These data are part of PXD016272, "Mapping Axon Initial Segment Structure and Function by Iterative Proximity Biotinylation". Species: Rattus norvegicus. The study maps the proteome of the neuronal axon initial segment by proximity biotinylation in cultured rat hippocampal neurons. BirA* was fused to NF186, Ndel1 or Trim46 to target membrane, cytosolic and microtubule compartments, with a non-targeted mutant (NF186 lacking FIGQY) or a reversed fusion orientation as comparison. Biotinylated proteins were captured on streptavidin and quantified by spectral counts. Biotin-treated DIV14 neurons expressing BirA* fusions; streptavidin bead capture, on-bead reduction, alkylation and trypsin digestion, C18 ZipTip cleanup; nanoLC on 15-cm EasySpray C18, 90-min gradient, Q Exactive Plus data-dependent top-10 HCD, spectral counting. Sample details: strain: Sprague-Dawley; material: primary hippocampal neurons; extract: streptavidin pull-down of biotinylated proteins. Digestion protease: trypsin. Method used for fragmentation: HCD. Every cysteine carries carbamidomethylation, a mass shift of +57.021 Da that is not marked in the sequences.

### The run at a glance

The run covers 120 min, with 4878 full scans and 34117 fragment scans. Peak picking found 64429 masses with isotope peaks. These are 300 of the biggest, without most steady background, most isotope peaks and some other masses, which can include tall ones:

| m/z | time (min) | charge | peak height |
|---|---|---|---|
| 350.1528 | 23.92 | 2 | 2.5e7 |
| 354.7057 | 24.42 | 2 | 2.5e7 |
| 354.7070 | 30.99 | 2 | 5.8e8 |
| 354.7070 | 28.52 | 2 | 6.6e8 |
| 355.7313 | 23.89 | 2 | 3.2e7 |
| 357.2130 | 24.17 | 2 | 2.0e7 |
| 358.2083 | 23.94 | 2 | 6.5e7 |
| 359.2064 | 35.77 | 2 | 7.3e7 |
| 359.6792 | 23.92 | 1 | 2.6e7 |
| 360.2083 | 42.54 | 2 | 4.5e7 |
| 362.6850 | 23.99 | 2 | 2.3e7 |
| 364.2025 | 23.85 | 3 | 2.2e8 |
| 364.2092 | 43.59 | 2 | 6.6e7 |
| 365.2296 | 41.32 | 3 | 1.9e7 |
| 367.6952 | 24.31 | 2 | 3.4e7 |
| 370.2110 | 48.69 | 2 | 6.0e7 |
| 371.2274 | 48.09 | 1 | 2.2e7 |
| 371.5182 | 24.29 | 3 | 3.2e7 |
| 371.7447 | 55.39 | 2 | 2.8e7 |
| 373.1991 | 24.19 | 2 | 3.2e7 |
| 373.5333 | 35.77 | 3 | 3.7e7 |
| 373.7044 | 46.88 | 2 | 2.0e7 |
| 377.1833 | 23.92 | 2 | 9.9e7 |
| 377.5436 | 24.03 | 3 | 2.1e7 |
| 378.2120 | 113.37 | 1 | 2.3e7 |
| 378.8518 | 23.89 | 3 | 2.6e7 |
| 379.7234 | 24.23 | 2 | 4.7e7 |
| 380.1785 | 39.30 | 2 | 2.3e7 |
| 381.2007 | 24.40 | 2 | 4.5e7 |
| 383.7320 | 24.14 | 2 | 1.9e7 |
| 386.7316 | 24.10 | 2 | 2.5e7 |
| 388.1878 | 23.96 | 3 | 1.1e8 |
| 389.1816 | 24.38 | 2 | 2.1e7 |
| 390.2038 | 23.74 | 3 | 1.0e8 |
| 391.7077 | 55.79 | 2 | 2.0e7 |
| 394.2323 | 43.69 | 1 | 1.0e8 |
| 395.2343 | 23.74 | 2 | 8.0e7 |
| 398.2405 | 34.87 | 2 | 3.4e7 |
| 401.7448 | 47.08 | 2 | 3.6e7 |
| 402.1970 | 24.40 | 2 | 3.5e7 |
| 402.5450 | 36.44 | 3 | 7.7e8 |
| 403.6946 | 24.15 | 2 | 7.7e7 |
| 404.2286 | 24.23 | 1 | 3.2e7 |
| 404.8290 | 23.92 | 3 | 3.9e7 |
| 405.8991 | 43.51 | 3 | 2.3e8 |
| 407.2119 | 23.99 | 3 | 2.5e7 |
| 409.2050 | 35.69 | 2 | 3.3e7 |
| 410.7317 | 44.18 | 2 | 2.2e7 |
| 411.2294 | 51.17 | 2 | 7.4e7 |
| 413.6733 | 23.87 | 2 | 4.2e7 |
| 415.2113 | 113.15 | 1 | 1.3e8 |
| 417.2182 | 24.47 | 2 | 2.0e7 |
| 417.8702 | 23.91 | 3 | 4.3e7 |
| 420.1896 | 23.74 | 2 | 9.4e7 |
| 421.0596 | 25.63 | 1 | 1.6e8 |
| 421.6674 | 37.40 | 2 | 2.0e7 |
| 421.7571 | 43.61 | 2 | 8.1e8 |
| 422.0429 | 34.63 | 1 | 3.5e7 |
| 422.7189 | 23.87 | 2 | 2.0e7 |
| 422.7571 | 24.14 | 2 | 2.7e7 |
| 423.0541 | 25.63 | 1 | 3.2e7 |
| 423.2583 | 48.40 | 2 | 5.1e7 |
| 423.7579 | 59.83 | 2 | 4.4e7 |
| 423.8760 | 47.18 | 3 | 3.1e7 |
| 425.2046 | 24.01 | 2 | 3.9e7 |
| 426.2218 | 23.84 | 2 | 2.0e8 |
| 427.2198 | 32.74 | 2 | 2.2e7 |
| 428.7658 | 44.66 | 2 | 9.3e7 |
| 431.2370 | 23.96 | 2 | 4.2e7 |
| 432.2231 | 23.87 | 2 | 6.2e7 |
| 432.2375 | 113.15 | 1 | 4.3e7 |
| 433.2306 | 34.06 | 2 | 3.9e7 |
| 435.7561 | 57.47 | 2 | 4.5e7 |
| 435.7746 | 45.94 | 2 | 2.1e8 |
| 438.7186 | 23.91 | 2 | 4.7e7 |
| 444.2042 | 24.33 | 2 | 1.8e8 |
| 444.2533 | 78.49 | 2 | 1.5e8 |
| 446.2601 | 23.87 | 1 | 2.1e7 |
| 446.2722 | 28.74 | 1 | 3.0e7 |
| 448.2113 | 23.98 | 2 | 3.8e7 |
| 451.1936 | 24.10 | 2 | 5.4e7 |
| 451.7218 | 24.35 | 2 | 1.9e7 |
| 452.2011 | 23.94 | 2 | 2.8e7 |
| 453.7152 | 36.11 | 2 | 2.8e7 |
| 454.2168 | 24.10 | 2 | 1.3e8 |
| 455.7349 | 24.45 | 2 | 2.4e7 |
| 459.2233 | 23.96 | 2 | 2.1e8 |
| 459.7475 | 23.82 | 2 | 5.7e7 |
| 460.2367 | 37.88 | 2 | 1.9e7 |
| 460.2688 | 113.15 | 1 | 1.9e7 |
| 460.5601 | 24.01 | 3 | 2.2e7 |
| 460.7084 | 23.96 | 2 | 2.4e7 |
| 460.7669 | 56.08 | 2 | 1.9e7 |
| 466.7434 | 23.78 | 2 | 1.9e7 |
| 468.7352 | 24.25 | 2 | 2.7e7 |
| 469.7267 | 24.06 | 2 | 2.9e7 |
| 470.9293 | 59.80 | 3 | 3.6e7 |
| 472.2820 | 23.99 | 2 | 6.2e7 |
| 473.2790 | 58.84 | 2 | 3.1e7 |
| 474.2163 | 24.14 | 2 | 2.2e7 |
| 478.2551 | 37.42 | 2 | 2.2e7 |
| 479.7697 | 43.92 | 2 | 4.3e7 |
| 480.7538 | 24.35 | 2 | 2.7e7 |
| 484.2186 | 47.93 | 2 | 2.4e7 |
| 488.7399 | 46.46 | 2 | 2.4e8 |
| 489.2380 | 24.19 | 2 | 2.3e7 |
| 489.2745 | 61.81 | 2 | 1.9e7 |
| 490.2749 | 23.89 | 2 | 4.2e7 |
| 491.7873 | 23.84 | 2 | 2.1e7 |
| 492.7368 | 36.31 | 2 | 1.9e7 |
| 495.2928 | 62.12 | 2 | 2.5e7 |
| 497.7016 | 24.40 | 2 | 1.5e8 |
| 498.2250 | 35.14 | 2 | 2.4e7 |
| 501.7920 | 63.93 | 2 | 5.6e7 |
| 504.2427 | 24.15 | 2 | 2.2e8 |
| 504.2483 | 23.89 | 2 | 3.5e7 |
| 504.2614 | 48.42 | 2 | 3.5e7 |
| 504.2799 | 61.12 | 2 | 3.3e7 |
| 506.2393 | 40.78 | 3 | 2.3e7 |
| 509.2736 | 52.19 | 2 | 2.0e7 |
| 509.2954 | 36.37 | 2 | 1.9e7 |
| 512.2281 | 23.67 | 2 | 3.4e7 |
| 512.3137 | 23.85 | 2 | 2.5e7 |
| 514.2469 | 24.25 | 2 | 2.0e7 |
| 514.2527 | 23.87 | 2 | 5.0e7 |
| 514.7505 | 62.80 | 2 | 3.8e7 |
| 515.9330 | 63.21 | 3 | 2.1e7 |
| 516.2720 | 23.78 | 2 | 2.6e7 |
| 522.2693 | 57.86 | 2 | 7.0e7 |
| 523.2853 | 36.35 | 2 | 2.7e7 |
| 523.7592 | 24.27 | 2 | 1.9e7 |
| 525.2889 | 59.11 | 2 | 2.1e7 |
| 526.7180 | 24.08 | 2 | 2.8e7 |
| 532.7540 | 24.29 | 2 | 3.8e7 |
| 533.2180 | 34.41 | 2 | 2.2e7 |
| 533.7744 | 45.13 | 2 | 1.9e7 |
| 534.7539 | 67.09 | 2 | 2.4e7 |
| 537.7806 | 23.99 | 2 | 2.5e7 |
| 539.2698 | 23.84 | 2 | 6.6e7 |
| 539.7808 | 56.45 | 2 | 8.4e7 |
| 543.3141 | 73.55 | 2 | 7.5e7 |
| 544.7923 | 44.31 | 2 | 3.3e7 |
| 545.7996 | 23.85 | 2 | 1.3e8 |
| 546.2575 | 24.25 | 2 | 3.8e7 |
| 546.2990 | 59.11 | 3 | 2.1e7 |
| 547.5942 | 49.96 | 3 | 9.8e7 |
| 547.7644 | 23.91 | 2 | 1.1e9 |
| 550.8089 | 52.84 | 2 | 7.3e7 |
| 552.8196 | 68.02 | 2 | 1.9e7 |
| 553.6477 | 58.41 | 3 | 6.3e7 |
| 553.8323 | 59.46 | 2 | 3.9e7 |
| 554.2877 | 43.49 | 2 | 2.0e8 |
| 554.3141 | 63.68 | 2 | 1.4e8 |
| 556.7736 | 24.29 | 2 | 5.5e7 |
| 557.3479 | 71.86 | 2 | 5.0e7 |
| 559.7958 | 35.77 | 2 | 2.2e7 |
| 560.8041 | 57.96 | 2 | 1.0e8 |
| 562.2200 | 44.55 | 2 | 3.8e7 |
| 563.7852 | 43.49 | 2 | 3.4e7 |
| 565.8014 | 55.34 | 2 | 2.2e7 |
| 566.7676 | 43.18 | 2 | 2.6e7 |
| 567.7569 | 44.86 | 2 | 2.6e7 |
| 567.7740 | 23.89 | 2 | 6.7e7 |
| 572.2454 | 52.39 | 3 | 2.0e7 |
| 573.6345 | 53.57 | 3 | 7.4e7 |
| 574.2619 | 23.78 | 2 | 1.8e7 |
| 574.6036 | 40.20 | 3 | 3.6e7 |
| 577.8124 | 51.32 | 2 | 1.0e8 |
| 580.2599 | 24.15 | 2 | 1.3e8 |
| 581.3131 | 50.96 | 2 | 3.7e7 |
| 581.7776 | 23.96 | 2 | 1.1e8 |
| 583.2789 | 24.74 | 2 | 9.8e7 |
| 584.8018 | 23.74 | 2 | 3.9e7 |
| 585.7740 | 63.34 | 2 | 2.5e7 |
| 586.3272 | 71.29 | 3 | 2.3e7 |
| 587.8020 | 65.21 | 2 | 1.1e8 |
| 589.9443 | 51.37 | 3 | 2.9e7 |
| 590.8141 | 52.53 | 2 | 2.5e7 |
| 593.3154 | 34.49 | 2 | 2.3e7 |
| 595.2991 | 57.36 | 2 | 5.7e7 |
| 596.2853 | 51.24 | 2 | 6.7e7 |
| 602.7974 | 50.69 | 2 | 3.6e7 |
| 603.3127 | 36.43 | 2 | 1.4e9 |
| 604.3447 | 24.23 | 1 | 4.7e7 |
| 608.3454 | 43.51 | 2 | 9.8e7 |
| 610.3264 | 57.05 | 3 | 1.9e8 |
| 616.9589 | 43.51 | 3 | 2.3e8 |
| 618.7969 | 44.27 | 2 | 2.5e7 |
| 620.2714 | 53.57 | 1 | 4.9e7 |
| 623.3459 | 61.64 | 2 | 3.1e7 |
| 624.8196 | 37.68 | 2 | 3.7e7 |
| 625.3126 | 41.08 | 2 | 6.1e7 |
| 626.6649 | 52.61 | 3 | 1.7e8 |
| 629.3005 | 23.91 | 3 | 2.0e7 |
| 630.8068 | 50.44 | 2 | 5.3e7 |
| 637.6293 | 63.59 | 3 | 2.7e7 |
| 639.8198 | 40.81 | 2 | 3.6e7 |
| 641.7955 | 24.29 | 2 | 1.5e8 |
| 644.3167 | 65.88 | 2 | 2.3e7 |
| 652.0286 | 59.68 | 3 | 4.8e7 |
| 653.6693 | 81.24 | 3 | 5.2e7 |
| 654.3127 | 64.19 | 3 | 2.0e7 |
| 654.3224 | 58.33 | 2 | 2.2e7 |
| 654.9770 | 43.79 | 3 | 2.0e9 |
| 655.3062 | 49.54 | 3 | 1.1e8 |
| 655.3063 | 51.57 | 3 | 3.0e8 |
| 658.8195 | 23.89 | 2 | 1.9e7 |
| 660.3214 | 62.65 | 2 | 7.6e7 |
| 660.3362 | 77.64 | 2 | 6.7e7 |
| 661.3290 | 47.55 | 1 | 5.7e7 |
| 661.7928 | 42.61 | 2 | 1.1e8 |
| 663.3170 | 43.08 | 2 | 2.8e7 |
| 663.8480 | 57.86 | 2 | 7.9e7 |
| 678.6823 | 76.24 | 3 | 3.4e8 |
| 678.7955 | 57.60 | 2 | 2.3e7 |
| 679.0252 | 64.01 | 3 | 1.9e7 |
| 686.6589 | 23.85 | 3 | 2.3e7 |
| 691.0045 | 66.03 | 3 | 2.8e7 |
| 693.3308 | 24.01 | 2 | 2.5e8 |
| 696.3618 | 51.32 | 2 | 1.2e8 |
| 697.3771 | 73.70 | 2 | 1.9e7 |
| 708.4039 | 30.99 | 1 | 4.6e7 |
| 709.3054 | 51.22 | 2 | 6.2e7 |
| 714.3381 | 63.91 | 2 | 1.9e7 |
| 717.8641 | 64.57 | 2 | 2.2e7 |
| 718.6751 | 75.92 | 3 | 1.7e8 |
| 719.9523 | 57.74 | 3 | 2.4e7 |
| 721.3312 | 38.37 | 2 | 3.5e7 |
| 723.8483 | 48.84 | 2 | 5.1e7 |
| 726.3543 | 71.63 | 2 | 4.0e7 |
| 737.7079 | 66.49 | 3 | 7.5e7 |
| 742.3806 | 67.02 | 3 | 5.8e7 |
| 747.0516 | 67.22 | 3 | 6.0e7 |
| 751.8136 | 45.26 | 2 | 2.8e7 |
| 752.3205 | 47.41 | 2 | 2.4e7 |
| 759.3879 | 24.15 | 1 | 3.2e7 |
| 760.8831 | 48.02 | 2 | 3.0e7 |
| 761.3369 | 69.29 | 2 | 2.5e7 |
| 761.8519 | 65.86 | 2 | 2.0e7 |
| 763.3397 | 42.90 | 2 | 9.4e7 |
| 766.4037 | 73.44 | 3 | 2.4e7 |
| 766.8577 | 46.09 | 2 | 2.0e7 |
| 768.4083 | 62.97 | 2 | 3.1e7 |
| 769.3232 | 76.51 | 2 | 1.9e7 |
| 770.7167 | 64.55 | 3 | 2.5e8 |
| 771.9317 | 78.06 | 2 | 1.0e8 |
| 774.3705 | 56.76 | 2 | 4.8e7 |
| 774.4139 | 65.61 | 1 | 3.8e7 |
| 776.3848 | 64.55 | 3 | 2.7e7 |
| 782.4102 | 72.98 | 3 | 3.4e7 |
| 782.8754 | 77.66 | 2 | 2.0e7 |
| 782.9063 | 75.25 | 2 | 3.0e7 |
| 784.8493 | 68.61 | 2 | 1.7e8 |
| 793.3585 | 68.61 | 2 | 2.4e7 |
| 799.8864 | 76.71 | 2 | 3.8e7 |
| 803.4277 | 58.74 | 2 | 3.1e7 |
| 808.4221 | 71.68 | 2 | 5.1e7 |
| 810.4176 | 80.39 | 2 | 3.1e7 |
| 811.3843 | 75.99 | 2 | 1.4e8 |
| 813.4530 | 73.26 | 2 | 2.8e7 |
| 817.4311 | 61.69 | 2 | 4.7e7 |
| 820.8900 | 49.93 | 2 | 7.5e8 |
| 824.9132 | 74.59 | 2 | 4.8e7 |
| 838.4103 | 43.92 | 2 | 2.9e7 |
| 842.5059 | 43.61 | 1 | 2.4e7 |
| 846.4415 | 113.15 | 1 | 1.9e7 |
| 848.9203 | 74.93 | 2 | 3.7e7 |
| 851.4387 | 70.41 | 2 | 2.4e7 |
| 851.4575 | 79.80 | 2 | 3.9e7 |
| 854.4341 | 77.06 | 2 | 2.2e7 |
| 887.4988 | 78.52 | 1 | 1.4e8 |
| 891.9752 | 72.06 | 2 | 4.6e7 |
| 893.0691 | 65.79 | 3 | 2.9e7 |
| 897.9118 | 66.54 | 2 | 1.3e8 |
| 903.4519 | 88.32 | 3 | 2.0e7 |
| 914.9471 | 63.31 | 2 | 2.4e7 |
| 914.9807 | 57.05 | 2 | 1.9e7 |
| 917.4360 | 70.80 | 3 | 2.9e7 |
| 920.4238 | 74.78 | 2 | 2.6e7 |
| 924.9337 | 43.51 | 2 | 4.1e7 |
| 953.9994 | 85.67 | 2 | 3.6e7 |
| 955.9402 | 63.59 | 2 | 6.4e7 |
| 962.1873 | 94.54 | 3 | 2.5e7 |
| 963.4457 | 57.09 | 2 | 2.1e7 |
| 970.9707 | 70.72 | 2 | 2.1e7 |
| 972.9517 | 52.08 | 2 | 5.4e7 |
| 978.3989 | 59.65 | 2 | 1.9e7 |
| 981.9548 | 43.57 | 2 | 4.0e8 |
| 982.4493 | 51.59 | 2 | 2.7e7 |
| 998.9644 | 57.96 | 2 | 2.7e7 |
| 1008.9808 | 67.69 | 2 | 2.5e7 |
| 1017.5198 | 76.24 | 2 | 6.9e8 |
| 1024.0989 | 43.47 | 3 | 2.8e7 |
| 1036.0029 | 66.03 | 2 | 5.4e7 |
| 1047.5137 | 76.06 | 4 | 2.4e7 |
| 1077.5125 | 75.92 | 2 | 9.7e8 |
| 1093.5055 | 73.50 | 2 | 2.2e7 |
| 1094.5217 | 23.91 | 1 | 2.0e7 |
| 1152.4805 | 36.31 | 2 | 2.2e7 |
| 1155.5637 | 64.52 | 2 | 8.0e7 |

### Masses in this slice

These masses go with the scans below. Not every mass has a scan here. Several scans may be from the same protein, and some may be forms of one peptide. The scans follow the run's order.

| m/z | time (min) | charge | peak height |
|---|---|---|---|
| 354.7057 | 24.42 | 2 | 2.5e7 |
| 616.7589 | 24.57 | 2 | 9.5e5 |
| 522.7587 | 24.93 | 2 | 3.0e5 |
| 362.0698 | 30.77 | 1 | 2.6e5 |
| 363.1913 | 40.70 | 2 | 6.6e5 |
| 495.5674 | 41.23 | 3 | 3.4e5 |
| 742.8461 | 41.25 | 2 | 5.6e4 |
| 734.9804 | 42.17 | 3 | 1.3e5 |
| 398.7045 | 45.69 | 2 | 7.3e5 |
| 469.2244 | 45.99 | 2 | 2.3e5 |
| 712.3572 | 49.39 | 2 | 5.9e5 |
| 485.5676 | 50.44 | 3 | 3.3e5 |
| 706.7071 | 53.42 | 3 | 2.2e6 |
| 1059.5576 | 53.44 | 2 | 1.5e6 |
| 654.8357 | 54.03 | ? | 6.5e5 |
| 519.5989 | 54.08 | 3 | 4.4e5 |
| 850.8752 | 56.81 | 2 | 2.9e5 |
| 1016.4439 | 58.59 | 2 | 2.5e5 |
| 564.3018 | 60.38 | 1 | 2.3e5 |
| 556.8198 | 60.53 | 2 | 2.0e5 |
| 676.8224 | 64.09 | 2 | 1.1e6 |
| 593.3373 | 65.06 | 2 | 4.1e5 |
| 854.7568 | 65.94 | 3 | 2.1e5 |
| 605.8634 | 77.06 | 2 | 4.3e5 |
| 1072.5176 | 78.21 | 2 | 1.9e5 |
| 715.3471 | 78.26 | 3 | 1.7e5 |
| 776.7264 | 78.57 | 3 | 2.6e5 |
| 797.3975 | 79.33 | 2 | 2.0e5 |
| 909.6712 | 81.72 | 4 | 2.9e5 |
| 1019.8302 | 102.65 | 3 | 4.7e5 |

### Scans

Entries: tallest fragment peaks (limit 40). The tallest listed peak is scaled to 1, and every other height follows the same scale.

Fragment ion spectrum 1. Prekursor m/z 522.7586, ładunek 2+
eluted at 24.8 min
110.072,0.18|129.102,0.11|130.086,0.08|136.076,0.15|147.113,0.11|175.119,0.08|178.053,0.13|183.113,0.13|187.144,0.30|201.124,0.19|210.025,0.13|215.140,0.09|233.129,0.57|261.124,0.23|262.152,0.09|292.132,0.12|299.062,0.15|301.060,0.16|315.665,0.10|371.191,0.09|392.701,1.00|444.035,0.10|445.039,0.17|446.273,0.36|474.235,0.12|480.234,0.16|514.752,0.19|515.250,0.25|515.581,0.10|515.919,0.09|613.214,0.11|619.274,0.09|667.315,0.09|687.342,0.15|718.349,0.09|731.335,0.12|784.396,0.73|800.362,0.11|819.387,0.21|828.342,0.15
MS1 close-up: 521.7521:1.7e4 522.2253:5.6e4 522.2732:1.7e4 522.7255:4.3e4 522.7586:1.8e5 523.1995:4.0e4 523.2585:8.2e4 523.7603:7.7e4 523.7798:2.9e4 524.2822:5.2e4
Proposed peptide: PYPGPEAASR
ID confidence: secure
Source protein: Phospholipid phosphatase-related protein type 2 (Plppr2, Q6W5G4)
Fragment matches: y(8)^2+ = 392.70; y(8) = 784.40; a(2) = 233.13; b(2) = 261.12; y(7) = 687.34; immonium Y = 136.08; y(9)^2+ = 474.24; y(6)^2+ = 315.67; y(2) = 262.15; y(1) = 175.12

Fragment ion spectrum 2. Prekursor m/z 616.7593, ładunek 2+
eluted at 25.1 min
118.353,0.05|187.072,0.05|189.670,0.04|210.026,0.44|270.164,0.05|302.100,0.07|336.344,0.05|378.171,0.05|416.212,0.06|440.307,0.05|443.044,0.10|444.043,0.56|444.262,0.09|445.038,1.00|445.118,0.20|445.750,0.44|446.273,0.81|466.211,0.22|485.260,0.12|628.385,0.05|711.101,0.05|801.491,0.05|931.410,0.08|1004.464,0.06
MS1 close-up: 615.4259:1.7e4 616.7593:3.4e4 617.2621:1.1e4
Proposed peptide: ADDPTMGEGPDK
ID confidence: probable
Source protein: Syntaxin-binding protein 1 (Stxbp1, P61765)
Fragment matches: y(9)^2+ = 466.21; y(9) = 931.41; b(3) = 302.10; y(4) = 416.21; b(2) = 187.07

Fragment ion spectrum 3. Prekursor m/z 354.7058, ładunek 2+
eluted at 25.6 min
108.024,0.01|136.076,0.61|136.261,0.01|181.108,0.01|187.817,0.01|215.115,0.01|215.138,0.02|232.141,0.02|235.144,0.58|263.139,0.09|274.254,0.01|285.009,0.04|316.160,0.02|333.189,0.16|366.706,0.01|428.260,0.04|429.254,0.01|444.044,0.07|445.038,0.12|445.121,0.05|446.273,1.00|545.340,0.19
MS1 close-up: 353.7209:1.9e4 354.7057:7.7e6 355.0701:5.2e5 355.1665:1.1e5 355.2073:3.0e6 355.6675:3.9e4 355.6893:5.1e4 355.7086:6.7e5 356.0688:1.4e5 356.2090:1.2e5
Proposed peptide: no peptide assigned

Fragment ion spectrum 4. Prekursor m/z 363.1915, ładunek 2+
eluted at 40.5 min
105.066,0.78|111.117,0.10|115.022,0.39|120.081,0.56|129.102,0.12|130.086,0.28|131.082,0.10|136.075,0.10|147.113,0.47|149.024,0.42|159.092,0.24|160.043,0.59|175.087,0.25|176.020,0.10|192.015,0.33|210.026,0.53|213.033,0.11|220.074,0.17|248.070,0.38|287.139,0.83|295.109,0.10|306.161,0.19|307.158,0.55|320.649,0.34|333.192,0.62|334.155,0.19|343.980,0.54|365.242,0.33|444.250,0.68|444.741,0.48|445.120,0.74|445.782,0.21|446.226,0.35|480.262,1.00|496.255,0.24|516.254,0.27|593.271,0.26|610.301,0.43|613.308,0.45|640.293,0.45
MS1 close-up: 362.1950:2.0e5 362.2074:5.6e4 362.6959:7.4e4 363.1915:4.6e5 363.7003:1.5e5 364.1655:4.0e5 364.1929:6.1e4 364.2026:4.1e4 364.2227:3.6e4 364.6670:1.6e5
Proposed peptide: not identified

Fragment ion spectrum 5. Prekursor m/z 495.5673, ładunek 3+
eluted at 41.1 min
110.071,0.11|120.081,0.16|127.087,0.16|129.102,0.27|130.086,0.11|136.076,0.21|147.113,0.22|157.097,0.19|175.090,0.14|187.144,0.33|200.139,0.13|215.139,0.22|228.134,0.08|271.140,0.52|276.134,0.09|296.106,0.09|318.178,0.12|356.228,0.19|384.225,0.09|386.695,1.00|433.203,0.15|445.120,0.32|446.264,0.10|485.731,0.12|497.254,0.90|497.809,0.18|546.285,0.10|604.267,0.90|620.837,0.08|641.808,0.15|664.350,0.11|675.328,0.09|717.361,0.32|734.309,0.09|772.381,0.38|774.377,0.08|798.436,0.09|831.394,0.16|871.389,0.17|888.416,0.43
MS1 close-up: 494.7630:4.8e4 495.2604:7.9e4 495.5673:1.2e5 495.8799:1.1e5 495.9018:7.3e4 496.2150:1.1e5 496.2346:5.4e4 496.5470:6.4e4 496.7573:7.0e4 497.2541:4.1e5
Proposed peptide: AMEMSHPSQPELK
ID confidence: probable
Source protein: TBC1 domain family, member 8 (Tbc1d8, F1LWZ7)
Fragment matches: y(1)-18 = 129.10; y(1) = 147.11; y(11)^2+ = 641.81; a(2) = 175.09; y(1)-17 = 130.09; immonium H = 110.07; y(7) = 798.44

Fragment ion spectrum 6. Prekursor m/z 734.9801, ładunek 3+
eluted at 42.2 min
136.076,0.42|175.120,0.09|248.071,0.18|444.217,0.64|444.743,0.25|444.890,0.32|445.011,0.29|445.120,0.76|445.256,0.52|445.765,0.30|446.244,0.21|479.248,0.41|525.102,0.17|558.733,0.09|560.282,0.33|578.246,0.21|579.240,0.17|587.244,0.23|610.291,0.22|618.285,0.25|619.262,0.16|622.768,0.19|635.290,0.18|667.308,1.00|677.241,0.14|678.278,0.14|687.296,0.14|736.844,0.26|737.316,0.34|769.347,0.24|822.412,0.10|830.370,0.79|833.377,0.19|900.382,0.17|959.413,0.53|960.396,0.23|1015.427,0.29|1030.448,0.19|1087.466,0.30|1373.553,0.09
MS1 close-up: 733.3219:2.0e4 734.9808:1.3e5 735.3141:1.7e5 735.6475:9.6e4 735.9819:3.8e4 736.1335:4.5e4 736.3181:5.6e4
Proposed peptide: VSTHSQEMDTGAEYGMGSSTK
ID confidence: secure
Source protein: non-specific serine/threonine protein kinase (Tnik, A0A0G2K490)
Fragment matches: y(7) = 667.31; y(8) = 830.37; y(9) = 959.41; immonium Y = 136.08; y(5) = 479.25; y(11) = 1087.47; b(9) = 1015.43; b(7) = 769.35; b(11)^2+ = 587.24; y(6) = 610.29; b(11)-18^2+ = 578.25; y(10) = 1030.45; b(12)^2+ = 622.77; b(8) = 900.38; b(13)^2+ = 687.30; b(13)-18^2+ = 678.28; b(13) = 1373.55; b(10)^2+ = 558.73

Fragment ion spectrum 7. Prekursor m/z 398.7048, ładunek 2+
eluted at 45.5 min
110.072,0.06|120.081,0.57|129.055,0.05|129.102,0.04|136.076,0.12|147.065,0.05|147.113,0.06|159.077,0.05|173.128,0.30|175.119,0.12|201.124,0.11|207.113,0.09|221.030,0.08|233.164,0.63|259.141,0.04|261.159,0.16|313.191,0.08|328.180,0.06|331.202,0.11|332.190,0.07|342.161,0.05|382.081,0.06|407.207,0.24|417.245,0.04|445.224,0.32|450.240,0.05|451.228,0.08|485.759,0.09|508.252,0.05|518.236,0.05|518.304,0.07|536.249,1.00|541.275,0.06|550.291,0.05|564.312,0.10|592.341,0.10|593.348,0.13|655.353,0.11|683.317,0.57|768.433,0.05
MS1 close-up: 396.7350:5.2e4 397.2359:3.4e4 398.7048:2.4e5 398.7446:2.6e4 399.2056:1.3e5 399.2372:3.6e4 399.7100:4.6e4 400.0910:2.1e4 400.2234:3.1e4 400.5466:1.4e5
Proposed peptide: GM[Oxidation]FLANK
ID confidence: uncertain
Source protein: Sortilin-related VPS10 domain containing receptor 1 (Sorcs1, A0A8I6AEA1), if the peptide is right
Fragment matches: b(5) = 536.25; immonium F = 120.08; y(5) = 592.34; y(3) = 332.19; y(1) = 147.11; a(5) = 508.25; b(5)-18 = 518.24; y(1)-18 = 129.10

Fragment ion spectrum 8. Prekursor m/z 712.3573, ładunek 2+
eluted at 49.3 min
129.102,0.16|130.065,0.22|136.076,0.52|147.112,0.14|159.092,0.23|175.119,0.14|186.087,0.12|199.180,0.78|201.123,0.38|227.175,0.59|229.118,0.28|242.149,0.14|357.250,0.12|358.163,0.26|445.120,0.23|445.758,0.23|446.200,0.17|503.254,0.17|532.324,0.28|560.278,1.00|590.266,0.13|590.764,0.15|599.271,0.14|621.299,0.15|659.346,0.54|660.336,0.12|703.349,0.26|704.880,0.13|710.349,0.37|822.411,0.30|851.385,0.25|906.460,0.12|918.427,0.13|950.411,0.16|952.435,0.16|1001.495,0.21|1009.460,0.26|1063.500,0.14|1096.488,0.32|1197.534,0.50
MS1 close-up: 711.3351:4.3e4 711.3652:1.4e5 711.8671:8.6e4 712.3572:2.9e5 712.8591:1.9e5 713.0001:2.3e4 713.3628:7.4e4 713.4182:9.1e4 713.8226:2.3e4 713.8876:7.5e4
Proposed peptide: unknown

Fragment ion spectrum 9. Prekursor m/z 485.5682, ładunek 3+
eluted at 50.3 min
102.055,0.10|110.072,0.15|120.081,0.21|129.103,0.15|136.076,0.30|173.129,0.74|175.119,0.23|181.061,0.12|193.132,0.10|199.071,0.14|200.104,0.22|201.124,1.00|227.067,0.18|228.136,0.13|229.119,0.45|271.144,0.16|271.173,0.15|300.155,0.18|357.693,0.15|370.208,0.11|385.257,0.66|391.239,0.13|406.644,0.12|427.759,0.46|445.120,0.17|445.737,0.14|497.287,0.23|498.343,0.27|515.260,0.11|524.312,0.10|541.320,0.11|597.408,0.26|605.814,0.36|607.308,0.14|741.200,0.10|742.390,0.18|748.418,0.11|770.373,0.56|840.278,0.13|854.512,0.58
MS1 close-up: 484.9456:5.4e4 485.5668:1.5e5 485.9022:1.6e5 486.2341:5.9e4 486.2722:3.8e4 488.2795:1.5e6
Proposed peptide: EDGCCHVVLPLR
ID confidence: secure
Source protein: TBC1 domain family, member 8 (Tbc1d8, F1LWZ7)
Fragment matches: y(3) = 385.26; y(10)^2+ = 605.81; y(4) = 498.34; y(5) = 597.41; y(1) = 175.12; y(8)^2+ = 497.29; b(2)-18 = 227.07; y(2)-17 = 271.17; immonium H = 110.07; b(7)-18 = 840.28; a(1) = 102.06; y(3)^2+ = 193.13

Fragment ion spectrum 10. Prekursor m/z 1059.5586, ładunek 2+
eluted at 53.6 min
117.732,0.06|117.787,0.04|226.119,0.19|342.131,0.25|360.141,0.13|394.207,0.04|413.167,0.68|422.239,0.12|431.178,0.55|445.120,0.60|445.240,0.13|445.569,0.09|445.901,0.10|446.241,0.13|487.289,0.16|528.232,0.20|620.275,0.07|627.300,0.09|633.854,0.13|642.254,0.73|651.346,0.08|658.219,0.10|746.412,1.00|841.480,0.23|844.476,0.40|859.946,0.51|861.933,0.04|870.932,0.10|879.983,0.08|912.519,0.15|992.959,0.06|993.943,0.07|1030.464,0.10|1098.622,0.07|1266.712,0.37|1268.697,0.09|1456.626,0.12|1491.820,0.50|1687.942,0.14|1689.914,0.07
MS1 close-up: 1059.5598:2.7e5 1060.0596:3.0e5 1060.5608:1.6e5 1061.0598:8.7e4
Proposed peptide: [Acetyl]-SETAPVPQPASVAPEKPAATK
ID confidence: probable
Source protein: Histone H1.1 (H1-1, D4A3K5)
Fragment matches: y(15)^2+ = 746.41; b(4)-18 = 413.17; b(4) = 431.18; y(15) = 1491.82; y(17)^2+ = 844.48; y(13) = 1266.71; b(3)-18 = 342.13; y(8) = 841.48; b(5) = 528.23; PQ internal = 226.12; y(5) = 487.29; y(9) = 912.52; y(17) = 1687.94; y(13)^2+ = 633.85; b(3) = 360.14; PVPQ internal = 422.24; b(6) = 627.30; y(11) = 1098.62; PQPA internal = 394.21

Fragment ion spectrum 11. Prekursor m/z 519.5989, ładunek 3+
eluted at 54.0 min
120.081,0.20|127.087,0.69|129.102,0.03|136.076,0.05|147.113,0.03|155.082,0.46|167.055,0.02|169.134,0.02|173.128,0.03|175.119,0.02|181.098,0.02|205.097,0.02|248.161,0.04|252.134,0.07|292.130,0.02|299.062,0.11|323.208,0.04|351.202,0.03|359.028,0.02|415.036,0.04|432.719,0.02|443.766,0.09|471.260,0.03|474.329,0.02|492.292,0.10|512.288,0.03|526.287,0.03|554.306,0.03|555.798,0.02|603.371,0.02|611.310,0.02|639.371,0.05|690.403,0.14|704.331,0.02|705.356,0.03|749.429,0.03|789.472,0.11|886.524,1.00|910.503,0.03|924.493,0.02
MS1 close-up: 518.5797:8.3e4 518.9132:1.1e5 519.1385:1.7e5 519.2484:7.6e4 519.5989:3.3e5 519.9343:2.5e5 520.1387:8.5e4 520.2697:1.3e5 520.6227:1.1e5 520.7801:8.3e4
Proposed peptide: FGNQSVEQIEHLR
ID confidence: probable
Source protein: TBC1 domain family, member 8 (Tbc1d8, F1LWZ7)
Fragment matches: immonium F = 120.08; y(12)^2+ = 705.36; y(4) = 554.31; y(8)^2+ = 512.29; y(9)^2+ = 555.80; b(2) = 205.10; y(7) = 924.49; y(10)-17^2+ = 611.31; y(1) = 175.12

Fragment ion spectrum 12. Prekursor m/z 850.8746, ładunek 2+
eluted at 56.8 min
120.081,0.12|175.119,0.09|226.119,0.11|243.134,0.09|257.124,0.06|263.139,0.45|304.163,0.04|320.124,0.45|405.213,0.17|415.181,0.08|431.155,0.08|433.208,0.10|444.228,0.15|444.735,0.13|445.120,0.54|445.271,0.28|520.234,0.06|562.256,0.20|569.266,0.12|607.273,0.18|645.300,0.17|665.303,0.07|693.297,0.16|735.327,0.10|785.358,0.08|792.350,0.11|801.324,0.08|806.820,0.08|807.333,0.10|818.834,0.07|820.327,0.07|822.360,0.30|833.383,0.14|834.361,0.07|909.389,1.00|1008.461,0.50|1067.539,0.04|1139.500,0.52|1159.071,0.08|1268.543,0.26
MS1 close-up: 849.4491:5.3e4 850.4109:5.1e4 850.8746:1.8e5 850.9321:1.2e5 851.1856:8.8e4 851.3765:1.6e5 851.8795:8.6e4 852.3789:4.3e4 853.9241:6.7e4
Proposed peptide: FGDLEMVSSQSSEER
ID confidence: secure
Source protein: TBC1 domain family, member 8 (Tbc1d8, F1LWZ7)
Fragment matches: y(8) = 909.39; y(10) = 1139.50; y(9) = 1008.46; b(3) = 320.12; y(7) = 822.36; b(12) = 1268.54; b(5) = 562.26; y(5) = 607.27; a(4) = 405.21; b(6) = 693.30; immonium F = 120.08; b(7) = 792.35; y(6) = 735.33; b(4) = 433.21; LE internal = 243.13; y(1) = 175.12; GDLE internal = 415.18; y(4) = 520.23; y(2) = 304.16

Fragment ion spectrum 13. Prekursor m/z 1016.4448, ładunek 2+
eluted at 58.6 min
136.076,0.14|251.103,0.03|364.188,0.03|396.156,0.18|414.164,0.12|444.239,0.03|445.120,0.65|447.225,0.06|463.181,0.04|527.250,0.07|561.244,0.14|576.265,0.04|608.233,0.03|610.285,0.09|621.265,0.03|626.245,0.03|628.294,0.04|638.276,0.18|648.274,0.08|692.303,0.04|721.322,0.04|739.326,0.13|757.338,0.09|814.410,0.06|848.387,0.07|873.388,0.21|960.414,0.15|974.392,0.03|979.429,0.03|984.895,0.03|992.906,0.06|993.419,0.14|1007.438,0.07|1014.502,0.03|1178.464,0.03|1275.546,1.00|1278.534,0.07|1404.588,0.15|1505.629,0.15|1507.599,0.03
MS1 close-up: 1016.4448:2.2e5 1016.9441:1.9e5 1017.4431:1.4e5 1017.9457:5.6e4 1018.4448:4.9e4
Proposed peptide: YSYLTEPSMSPQSPCER
ID confidence: secure
Source protein: Ankyrin 3, epithelial, isoform CRA_d (Ank3, A6JKS1)
Fragment matches: y(11) = 1275.55; y(7) = 873.39; y(11)^2+ = 638.28; b(3)-18 = 396.16; y(8) = 960.41; y(12) = 1404.59; y(13) = 1505.63; immonium Y = 136.08; y(4) = 561.24; b(6)-18 = 739.33; b(3) = 414.16; b(6) = 757.34; b(5)-18 = 610.29; y(5) = 648.27; prec-18^2+ = 1007.44; b(4) = 527.25; b(5) = 628.29; b(2) = 251.10; SYL internal = 364.19
Probably co-isolated: AADVTYDSEVMGVAGCQEK (2+, m/z 1015.44): y(5) = 621.27; y(6) = 692.30; y(8) = 848.39; y(9) = 979.43

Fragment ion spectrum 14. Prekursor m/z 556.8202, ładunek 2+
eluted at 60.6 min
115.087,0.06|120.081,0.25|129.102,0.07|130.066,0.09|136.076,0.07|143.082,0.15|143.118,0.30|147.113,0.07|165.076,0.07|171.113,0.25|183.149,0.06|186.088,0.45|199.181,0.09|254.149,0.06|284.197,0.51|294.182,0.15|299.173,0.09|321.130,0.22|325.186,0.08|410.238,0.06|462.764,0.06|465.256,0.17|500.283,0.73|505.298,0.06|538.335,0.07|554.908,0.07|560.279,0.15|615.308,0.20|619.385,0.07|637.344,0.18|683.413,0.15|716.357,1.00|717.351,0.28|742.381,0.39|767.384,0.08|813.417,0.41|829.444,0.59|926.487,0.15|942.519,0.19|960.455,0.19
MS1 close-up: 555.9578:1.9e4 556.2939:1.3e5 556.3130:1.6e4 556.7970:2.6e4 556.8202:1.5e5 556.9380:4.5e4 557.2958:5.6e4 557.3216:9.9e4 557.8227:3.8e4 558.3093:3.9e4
Proposed peptide: GLLLTDPVER
ID confidence: secure
Source protein: Golgin A7 family, member B (Golga7b, A0ABK0LAJ0)
Fragment matches: y(6) = 716.36; y(4) = 500.28; y(7) = 829.44; b(3) = 284.20; a(2) = 143.12; b(2) = 171.11; y(5) = 615.31; y(8) = 942.52; y(8)-18^2+ = 462.76

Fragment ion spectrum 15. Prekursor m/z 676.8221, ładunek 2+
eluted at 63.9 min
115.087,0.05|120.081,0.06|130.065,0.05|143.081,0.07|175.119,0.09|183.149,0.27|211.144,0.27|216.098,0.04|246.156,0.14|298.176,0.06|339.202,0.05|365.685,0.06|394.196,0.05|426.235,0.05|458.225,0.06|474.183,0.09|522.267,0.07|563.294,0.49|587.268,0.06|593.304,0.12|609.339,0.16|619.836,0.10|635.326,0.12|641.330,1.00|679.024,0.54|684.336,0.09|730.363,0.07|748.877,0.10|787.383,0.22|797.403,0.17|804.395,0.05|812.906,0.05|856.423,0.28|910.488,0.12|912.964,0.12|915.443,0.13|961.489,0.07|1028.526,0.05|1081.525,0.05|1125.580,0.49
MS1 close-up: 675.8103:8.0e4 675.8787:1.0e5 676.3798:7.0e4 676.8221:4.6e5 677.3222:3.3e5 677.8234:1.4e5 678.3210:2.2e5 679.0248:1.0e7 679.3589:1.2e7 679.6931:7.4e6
Proposed peptide: AAEDEEVPAFFK
ID confidence: probable
Source protein: Dihydropyrimidinase-related protein 2 (Dpysl2, A0A8I6ANE0)
Fragment matches: y(5) = 609.34; b(2) = 143.08; immonium F = 120.08; y(9) = 1081.53; a(2) = 115.09

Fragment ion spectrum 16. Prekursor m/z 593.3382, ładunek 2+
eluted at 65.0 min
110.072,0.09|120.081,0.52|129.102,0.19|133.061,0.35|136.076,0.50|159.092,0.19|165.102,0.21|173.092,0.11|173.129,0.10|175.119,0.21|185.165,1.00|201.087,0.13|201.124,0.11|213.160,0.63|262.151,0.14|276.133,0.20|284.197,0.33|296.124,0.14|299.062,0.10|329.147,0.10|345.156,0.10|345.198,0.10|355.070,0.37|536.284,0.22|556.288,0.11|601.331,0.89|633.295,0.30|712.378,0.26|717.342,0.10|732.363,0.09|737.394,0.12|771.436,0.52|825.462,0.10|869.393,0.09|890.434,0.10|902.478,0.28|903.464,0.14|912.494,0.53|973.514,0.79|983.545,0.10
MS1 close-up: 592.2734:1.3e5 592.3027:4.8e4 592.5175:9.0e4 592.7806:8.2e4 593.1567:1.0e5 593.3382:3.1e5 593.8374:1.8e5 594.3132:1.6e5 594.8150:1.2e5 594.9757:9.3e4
Proposed peptide: LVAMGIPESLR
ID confidence: secure
Source protein: TBC1 domain family, member 8 (Tbc1d8, F1LWZ7)
Fragment matches: a(2) = 185.17; y(5) = 601.33; y(9) = 973.51; b(2) = 213.16; y(7) = 771.44; b(3) = 284.20; y(8) = 902.48; y(1) = 175.12; SL internal = 201.12; SL-28 internal = 173.13

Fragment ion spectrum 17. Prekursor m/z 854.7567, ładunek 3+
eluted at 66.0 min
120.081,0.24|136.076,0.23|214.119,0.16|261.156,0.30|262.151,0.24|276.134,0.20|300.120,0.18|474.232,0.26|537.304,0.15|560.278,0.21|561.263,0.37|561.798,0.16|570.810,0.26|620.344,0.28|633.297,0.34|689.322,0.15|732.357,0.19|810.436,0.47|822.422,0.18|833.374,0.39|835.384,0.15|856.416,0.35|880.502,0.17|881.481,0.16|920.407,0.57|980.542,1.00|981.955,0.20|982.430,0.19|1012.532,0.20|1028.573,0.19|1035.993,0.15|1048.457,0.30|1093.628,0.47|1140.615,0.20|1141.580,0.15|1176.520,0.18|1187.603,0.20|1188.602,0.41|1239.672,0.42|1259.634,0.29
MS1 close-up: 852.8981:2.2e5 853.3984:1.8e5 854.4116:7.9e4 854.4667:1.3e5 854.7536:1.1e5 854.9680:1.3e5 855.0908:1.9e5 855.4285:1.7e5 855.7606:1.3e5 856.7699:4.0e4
Proposed peptide: SPLPHPEPLTAVFQQSGSQSPDSR
ID confidence: probable
Source protein: TBC1 domain family, member 8 (Tbc1d8, F1LWZ7)
Fragment matches: y(9) = 920.41; b(12) = 1239.67; y(8) = 833.37; y(5) = 561.26; y(10) = 1048.46; b(12)^2+ = 620.34; y(4) = 474.23; b(11)^2+ = 570.81; y(2) = 262.15; immonium F = 120.08; b(11) = 1140.62; SPD internal = 300.12; y(11) = 1176.52; b(11)-18^2+ = 561.80; y(6) = 689.32

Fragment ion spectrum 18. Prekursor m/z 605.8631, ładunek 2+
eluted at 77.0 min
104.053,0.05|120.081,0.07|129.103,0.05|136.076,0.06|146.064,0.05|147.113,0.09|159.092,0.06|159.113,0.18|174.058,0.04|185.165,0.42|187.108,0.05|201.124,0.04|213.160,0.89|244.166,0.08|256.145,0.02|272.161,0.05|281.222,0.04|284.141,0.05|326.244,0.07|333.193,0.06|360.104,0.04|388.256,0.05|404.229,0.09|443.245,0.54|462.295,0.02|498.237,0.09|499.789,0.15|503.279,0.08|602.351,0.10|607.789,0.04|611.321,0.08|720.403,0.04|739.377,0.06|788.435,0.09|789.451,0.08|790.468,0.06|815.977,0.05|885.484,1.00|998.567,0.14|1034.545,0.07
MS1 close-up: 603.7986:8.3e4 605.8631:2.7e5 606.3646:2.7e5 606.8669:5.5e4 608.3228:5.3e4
Proposed peptide: LVIPWVDIQK
ID confidence: secure
Source protein: TBC1 domain family, member 8 (Tbc1d8, F1LWZ7)
Fragment matches: y(7) = 885.48; b(2) = 213.16; y(7)^2+ = 443.25; a(2) = 185.17; y(8)^2+ = 499.79; y(8) = 998.57; y(5) = 602.35; PWVD internal = 498.24; y(1) = 147.11; y(6) = 788.44; PWVDI internal = 611.32; y(4) = 503.28; b(3) = 326.24; immonium W = 159.09; PWVDIQ internal = 739.38; y(3) = 388.26; PW internal = 284.14; y(1)-18 = 129.10; PW-28 internal = 256.15

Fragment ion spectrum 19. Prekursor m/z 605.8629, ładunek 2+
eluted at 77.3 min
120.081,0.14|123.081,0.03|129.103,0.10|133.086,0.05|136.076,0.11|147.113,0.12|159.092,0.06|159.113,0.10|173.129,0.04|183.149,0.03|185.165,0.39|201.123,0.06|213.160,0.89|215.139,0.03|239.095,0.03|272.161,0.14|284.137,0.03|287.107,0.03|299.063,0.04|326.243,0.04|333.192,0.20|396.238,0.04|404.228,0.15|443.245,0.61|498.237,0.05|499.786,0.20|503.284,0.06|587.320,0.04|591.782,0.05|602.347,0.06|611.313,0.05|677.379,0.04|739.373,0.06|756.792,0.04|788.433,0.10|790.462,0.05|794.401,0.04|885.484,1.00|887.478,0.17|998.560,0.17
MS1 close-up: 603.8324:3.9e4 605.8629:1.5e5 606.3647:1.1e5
The same precursor as scan 18 and at about the same time. Shared peaks include scan 18's y(1), y(4), y(5), y(6), y(7), y(7)^2+, y(8) and y(8)^2+.
Proposed peptide: LVIPWVDIQK
ID confidence: secure
Source protein: TBC1 domain family, member 8 (Tbc1d8, F1LWZ7)
Fragment matches: y(7) = 885.48; b(2) = 213.16; y(7)^2+ = 443.25; a(2) = 185.17; y(8)^2+ = 499.79; y(8) = 998.56; y(1) = 147.11; y(1)-18 = 129.10; y(6) = 788.43; y(5) = 602.35; PWVDIQ internal = 739.37; y(4) = 503.28; immonium W = 159.09; PWVD internal = 498.24; b(3) = 326.24; PW internal = 284.14

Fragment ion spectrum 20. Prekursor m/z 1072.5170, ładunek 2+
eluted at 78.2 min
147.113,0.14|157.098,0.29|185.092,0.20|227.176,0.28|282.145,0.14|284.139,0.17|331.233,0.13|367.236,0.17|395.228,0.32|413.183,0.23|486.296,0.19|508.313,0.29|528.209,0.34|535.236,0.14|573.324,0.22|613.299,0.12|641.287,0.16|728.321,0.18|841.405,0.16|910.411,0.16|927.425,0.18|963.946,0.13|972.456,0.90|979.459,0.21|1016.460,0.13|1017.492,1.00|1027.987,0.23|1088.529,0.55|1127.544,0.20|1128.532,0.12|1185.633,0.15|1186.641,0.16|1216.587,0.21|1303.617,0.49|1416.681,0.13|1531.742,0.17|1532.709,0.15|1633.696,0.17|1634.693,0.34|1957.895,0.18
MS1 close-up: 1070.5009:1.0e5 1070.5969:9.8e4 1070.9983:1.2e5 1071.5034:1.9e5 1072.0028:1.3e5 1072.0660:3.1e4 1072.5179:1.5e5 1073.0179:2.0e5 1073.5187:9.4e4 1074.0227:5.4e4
Proposed peptide: LSPWEDLSQAPTMDSPLEK
ID confidence: secure
Source protein: Phospholipid phosphatase-related protein type 2 (Plppr2, Q6W5G4)
Fragment matches: y(9) = 1017.49; y(17)^2+ = 972.46; y(10) = 1088.53; y(12) = 1303.62; PWED internal = 528.21; SP-28 internal = 157.10; PWE internal = 413.18; y(5) = 573.32; y(11) = 1216.59; SP internal = 185.09; b(10) = 1127.54; y(4) = 486.30; b(6) = 728.32; y(14) = 1531.74; PW internal = 284.14; b(7) = 841.41; y(1) = 147.11; y(17)-17^2+ = 963.95; b(5) = 613.30

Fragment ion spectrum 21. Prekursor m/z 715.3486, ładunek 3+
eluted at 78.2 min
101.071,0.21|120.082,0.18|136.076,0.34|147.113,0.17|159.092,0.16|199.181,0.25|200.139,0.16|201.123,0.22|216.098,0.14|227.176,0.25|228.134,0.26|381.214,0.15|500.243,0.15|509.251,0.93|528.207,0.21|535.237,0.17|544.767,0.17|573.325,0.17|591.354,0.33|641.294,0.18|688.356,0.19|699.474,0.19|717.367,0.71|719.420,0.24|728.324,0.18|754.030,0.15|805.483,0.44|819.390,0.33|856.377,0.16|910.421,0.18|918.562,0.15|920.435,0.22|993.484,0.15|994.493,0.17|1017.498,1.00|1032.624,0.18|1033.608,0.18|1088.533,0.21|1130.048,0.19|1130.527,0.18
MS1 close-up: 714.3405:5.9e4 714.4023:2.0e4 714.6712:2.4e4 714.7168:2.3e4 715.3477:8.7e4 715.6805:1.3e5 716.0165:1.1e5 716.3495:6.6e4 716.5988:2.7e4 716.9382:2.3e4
Same neutral mass as scan 20, in a different charge state and at about the same time. Shared peaks include that scan's b(6), y(1), y(5), y(9) and y(10).
Proposed peptide: LSPWEDLSQAPTMDSPLEK
ID confidence: secure
Source protein: Phospholipid phosphatase-related protein type 2 (Plppr2, Q6W5G4)
Fragment matches: y(9) = 1017.50; y(9)^2+ = 509.25; y(7) = 819.39; y(8) = 920.44; b(2) = 201.12; immonium Q = 101.07; PWED internal = 528.21; y(10) = 1088.53; y(6) = 688.36; b(8)-18 = 910.42; b(6) = 728.32; PWEDL internal = 641.29; y(1) = 147.11; y(5) = 573.33; y(10)^2+ = 544.77; immonium W = 159.09; y(9)-18^2+ = 500.24; SQ internal = 216.10

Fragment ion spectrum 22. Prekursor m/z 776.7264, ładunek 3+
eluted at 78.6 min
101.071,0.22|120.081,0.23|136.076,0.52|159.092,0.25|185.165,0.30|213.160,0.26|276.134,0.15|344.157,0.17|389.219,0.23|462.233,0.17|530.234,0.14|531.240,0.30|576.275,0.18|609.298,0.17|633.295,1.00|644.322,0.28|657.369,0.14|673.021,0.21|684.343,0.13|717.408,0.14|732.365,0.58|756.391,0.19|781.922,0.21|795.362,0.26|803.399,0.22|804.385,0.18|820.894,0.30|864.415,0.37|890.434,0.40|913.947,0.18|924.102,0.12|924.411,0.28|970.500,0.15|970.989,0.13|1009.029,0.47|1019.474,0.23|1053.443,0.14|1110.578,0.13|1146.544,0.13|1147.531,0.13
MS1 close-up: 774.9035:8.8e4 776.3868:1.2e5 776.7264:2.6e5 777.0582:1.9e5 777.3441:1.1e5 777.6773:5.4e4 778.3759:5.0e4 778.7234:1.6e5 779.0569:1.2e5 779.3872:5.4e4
Proposed peptide: LFQLVSPWTCGAHTEILAER
ID confidence: uncertain
Source protein: TBC1 domain family, member 8 (Tbc1d8, F1LWZ7), if the peptide is right
Fragment matches: b(15)^2+ = 864.42; y(14)^2+ = 820.89; immonium W = 159.09; b(3) = 389.22; immonium F = 120.08; immonium Q = 101.07; y(16)^2+ = 913.95

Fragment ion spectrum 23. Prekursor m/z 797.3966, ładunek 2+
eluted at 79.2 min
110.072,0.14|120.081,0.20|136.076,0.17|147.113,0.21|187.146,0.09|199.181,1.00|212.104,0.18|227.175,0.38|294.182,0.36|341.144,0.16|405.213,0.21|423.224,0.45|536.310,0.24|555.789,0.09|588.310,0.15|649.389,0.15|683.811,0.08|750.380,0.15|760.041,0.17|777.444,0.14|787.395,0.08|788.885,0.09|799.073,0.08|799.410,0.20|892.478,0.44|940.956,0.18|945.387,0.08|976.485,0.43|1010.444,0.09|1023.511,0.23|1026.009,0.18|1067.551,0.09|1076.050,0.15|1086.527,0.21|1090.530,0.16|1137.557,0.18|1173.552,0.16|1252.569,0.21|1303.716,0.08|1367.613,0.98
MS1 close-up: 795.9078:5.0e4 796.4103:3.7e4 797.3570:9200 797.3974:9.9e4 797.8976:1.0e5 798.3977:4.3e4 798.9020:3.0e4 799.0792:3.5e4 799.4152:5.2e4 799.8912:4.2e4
Proposed peptide: LLDDNMDQLIEFK
ID confidence: secure
Source protein: TBC1 domain family, member 8 (Tbc1d8, F1LWZ7)
Fragment matches: a(2) = 199.18; y(11) = 1367.61; y(3) = 423.22; y(7) = 892.48; b(2) = 227.18; y(2) = 294.18; y(4) = 536.31; y(8) = 1023.51; y(3)-18 = 405.21; y(10) = 1252.57; y(1) = 147.11; immonium F = 120.08; y(9) = 1137.56; y(5) = 649.39; y(6) = 777.44; prec-17^2+ = 788.89; b(8) = 945.39

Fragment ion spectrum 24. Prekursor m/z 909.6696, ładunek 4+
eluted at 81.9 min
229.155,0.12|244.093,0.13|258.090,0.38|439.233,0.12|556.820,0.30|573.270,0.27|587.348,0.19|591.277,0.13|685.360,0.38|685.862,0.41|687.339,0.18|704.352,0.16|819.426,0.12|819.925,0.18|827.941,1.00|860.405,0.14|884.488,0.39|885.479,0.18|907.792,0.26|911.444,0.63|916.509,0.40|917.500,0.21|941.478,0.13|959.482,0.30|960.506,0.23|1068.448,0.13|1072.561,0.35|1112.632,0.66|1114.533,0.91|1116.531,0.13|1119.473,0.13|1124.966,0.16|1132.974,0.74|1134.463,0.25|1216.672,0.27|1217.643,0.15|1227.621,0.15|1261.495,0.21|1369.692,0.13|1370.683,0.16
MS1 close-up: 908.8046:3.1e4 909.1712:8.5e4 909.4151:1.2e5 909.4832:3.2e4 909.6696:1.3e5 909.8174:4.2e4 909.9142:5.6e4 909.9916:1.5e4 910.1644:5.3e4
Proposed peptide: NEDSPGPPIGSHHAFFSDDQEPCPVTDIADLIR picked at isotope +2
ID confidence: uncertain
Source protein: TBC1 domain family, member 8 (Tbc1d8, F1LWZ7), if the peptide is right
Fragment matches: b(21)^2+ = 1132.97; y(10) = 1112.63; y(12)^2+ isotope = 685.86; y(8) = 916.51; y(12)^2+ = 685.36; y(10)^2+ = 556.82; b(23)^2+ = 1261.50; y(5) = 587.35; y(12) isotope = 1370.68; y(12) = 1369.69; b(2) = 244.09; b(20)^2+ = 1068.45

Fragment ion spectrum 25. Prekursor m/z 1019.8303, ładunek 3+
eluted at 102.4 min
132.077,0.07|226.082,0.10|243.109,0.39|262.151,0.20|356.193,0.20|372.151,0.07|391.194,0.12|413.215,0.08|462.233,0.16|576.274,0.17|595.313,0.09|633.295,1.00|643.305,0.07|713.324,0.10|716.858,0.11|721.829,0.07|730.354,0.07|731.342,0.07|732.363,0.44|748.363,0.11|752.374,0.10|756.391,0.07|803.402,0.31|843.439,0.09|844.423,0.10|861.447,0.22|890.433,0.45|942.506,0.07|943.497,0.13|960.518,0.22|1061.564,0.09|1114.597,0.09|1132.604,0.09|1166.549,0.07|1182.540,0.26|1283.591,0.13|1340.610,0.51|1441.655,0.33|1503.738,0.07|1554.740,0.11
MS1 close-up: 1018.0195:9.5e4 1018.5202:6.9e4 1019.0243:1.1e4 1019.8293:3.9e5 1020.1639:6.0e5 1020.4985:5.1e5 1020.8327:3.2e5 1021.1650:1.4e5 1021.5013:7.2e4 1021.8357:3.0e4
Proposed peptide: unknown

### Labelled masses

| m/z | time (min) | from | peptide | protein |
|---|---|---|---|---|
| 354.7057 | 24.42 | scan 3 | unknown | - |
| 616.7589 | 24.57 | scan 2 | ADDPTMGEGPDK | Stxbp1 |
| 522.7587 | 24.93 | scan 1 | PYPGPEAASR | Plppr2 |
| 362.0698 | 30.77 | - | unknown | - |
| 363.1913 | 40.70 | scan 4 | unknown | - |
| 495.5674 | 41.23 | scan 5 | AMEMSHPSQPELK | Tbc1d8 |
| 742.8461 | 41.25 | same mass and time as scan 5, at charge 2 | AMEMSHPSQPELK | Tbc1d8 |
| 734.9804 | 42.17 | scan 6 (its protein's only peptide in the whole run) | VSTHSQEMDTGAEYGMGSSTK | Tnik (rests on one peptide) |
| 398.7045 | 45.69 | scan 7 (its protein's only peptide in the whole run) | GM[Oxidation]FLANK (only a guess) | Sorcs1, if the peptide is right (rests on one peptide) |
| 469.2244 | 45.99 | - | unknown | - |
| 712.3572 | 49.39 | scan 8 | unknown | - |
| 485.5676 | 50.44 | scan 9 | EDGCCHVVLPLR | Tbc1d8 |
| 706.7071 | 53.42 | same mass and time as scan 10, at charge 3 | [Acetyl]-SETAPVPQPASVAPEKPAATK | H1-1 |
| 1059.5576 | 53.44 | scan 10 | [Acetyl]-SETAPVPQPASVAPEKPAATK | H1-1 |
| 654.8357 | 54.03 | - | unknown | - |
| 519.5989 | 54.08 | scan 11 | FGNQSVEQIEHLR | Tbc1d8 |
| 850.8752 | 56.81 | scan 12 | FGDLEMVSSQSSEER | Tbc1d8 |
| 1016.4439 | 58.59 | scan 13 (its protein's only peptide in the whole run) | YSYLTEPSMSPQSPCER | Ank3 (rests on one peptide) |
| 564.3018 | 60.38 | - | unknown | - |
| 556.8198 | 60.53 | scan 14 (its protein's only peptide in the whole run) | GLLLTDPVER | Golga7b (rests on one peptide) |
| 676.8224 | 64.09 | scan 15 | AAEDEEVPAFFK | Dpysl2 |
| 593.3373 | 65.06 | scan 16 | LVAMGIPESLR | Tbc1d8 |
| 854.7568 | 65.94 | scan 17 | SPLPHPEPLTAVFQQSGSQSPDSR | Tbc1d8 |
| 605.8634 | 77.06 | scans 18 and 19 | LVIPWVDIQK | Tbc1d8 |
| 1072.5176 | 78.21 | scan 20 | LSPWEDLSQAPTMDSPLEK | Plppr2 |
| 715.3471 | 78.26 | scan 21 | LSPWEDLSQAPTMDSPLEK | Plppr2 |
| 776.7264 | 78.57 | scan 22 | LFQLVSPWTCGAHTEILAER (uncertain) | Tbc1d8, if the peptide is right |
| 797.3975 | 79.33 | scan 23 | LLDDNMDQLIEFK | Tbc1d8 |
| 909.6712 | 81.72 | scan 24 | NEDSPGPPIGSHHAFFSDDQEPCPVTDIADLIR picked at isotope +2 (uncertain) | Tbc1d8, if the peptide is right |
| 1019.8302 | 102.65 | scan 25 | unknown | - |

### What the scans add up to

- Scans 1, 20 and 21: 2 peptides of Phospholipid phosphatase-related protein type 2 (Plppr2, Q6W5G4). These scans cover residues 59-68 and 298-316 of its 343 residues.
- Scans 5, 9, 11, 12, 16, 17, 18, 19 and 23: 8 peptides of TBC1 domain family, member 8 (Tbc1d8, F1LWZ7). These scans cover residues 213-222, 348-359, 441-455, 460-483, 516-526, 786-798, 902-914 and 1134-1146 of its 1150 residues. Scans 22 and 24 may belong here too.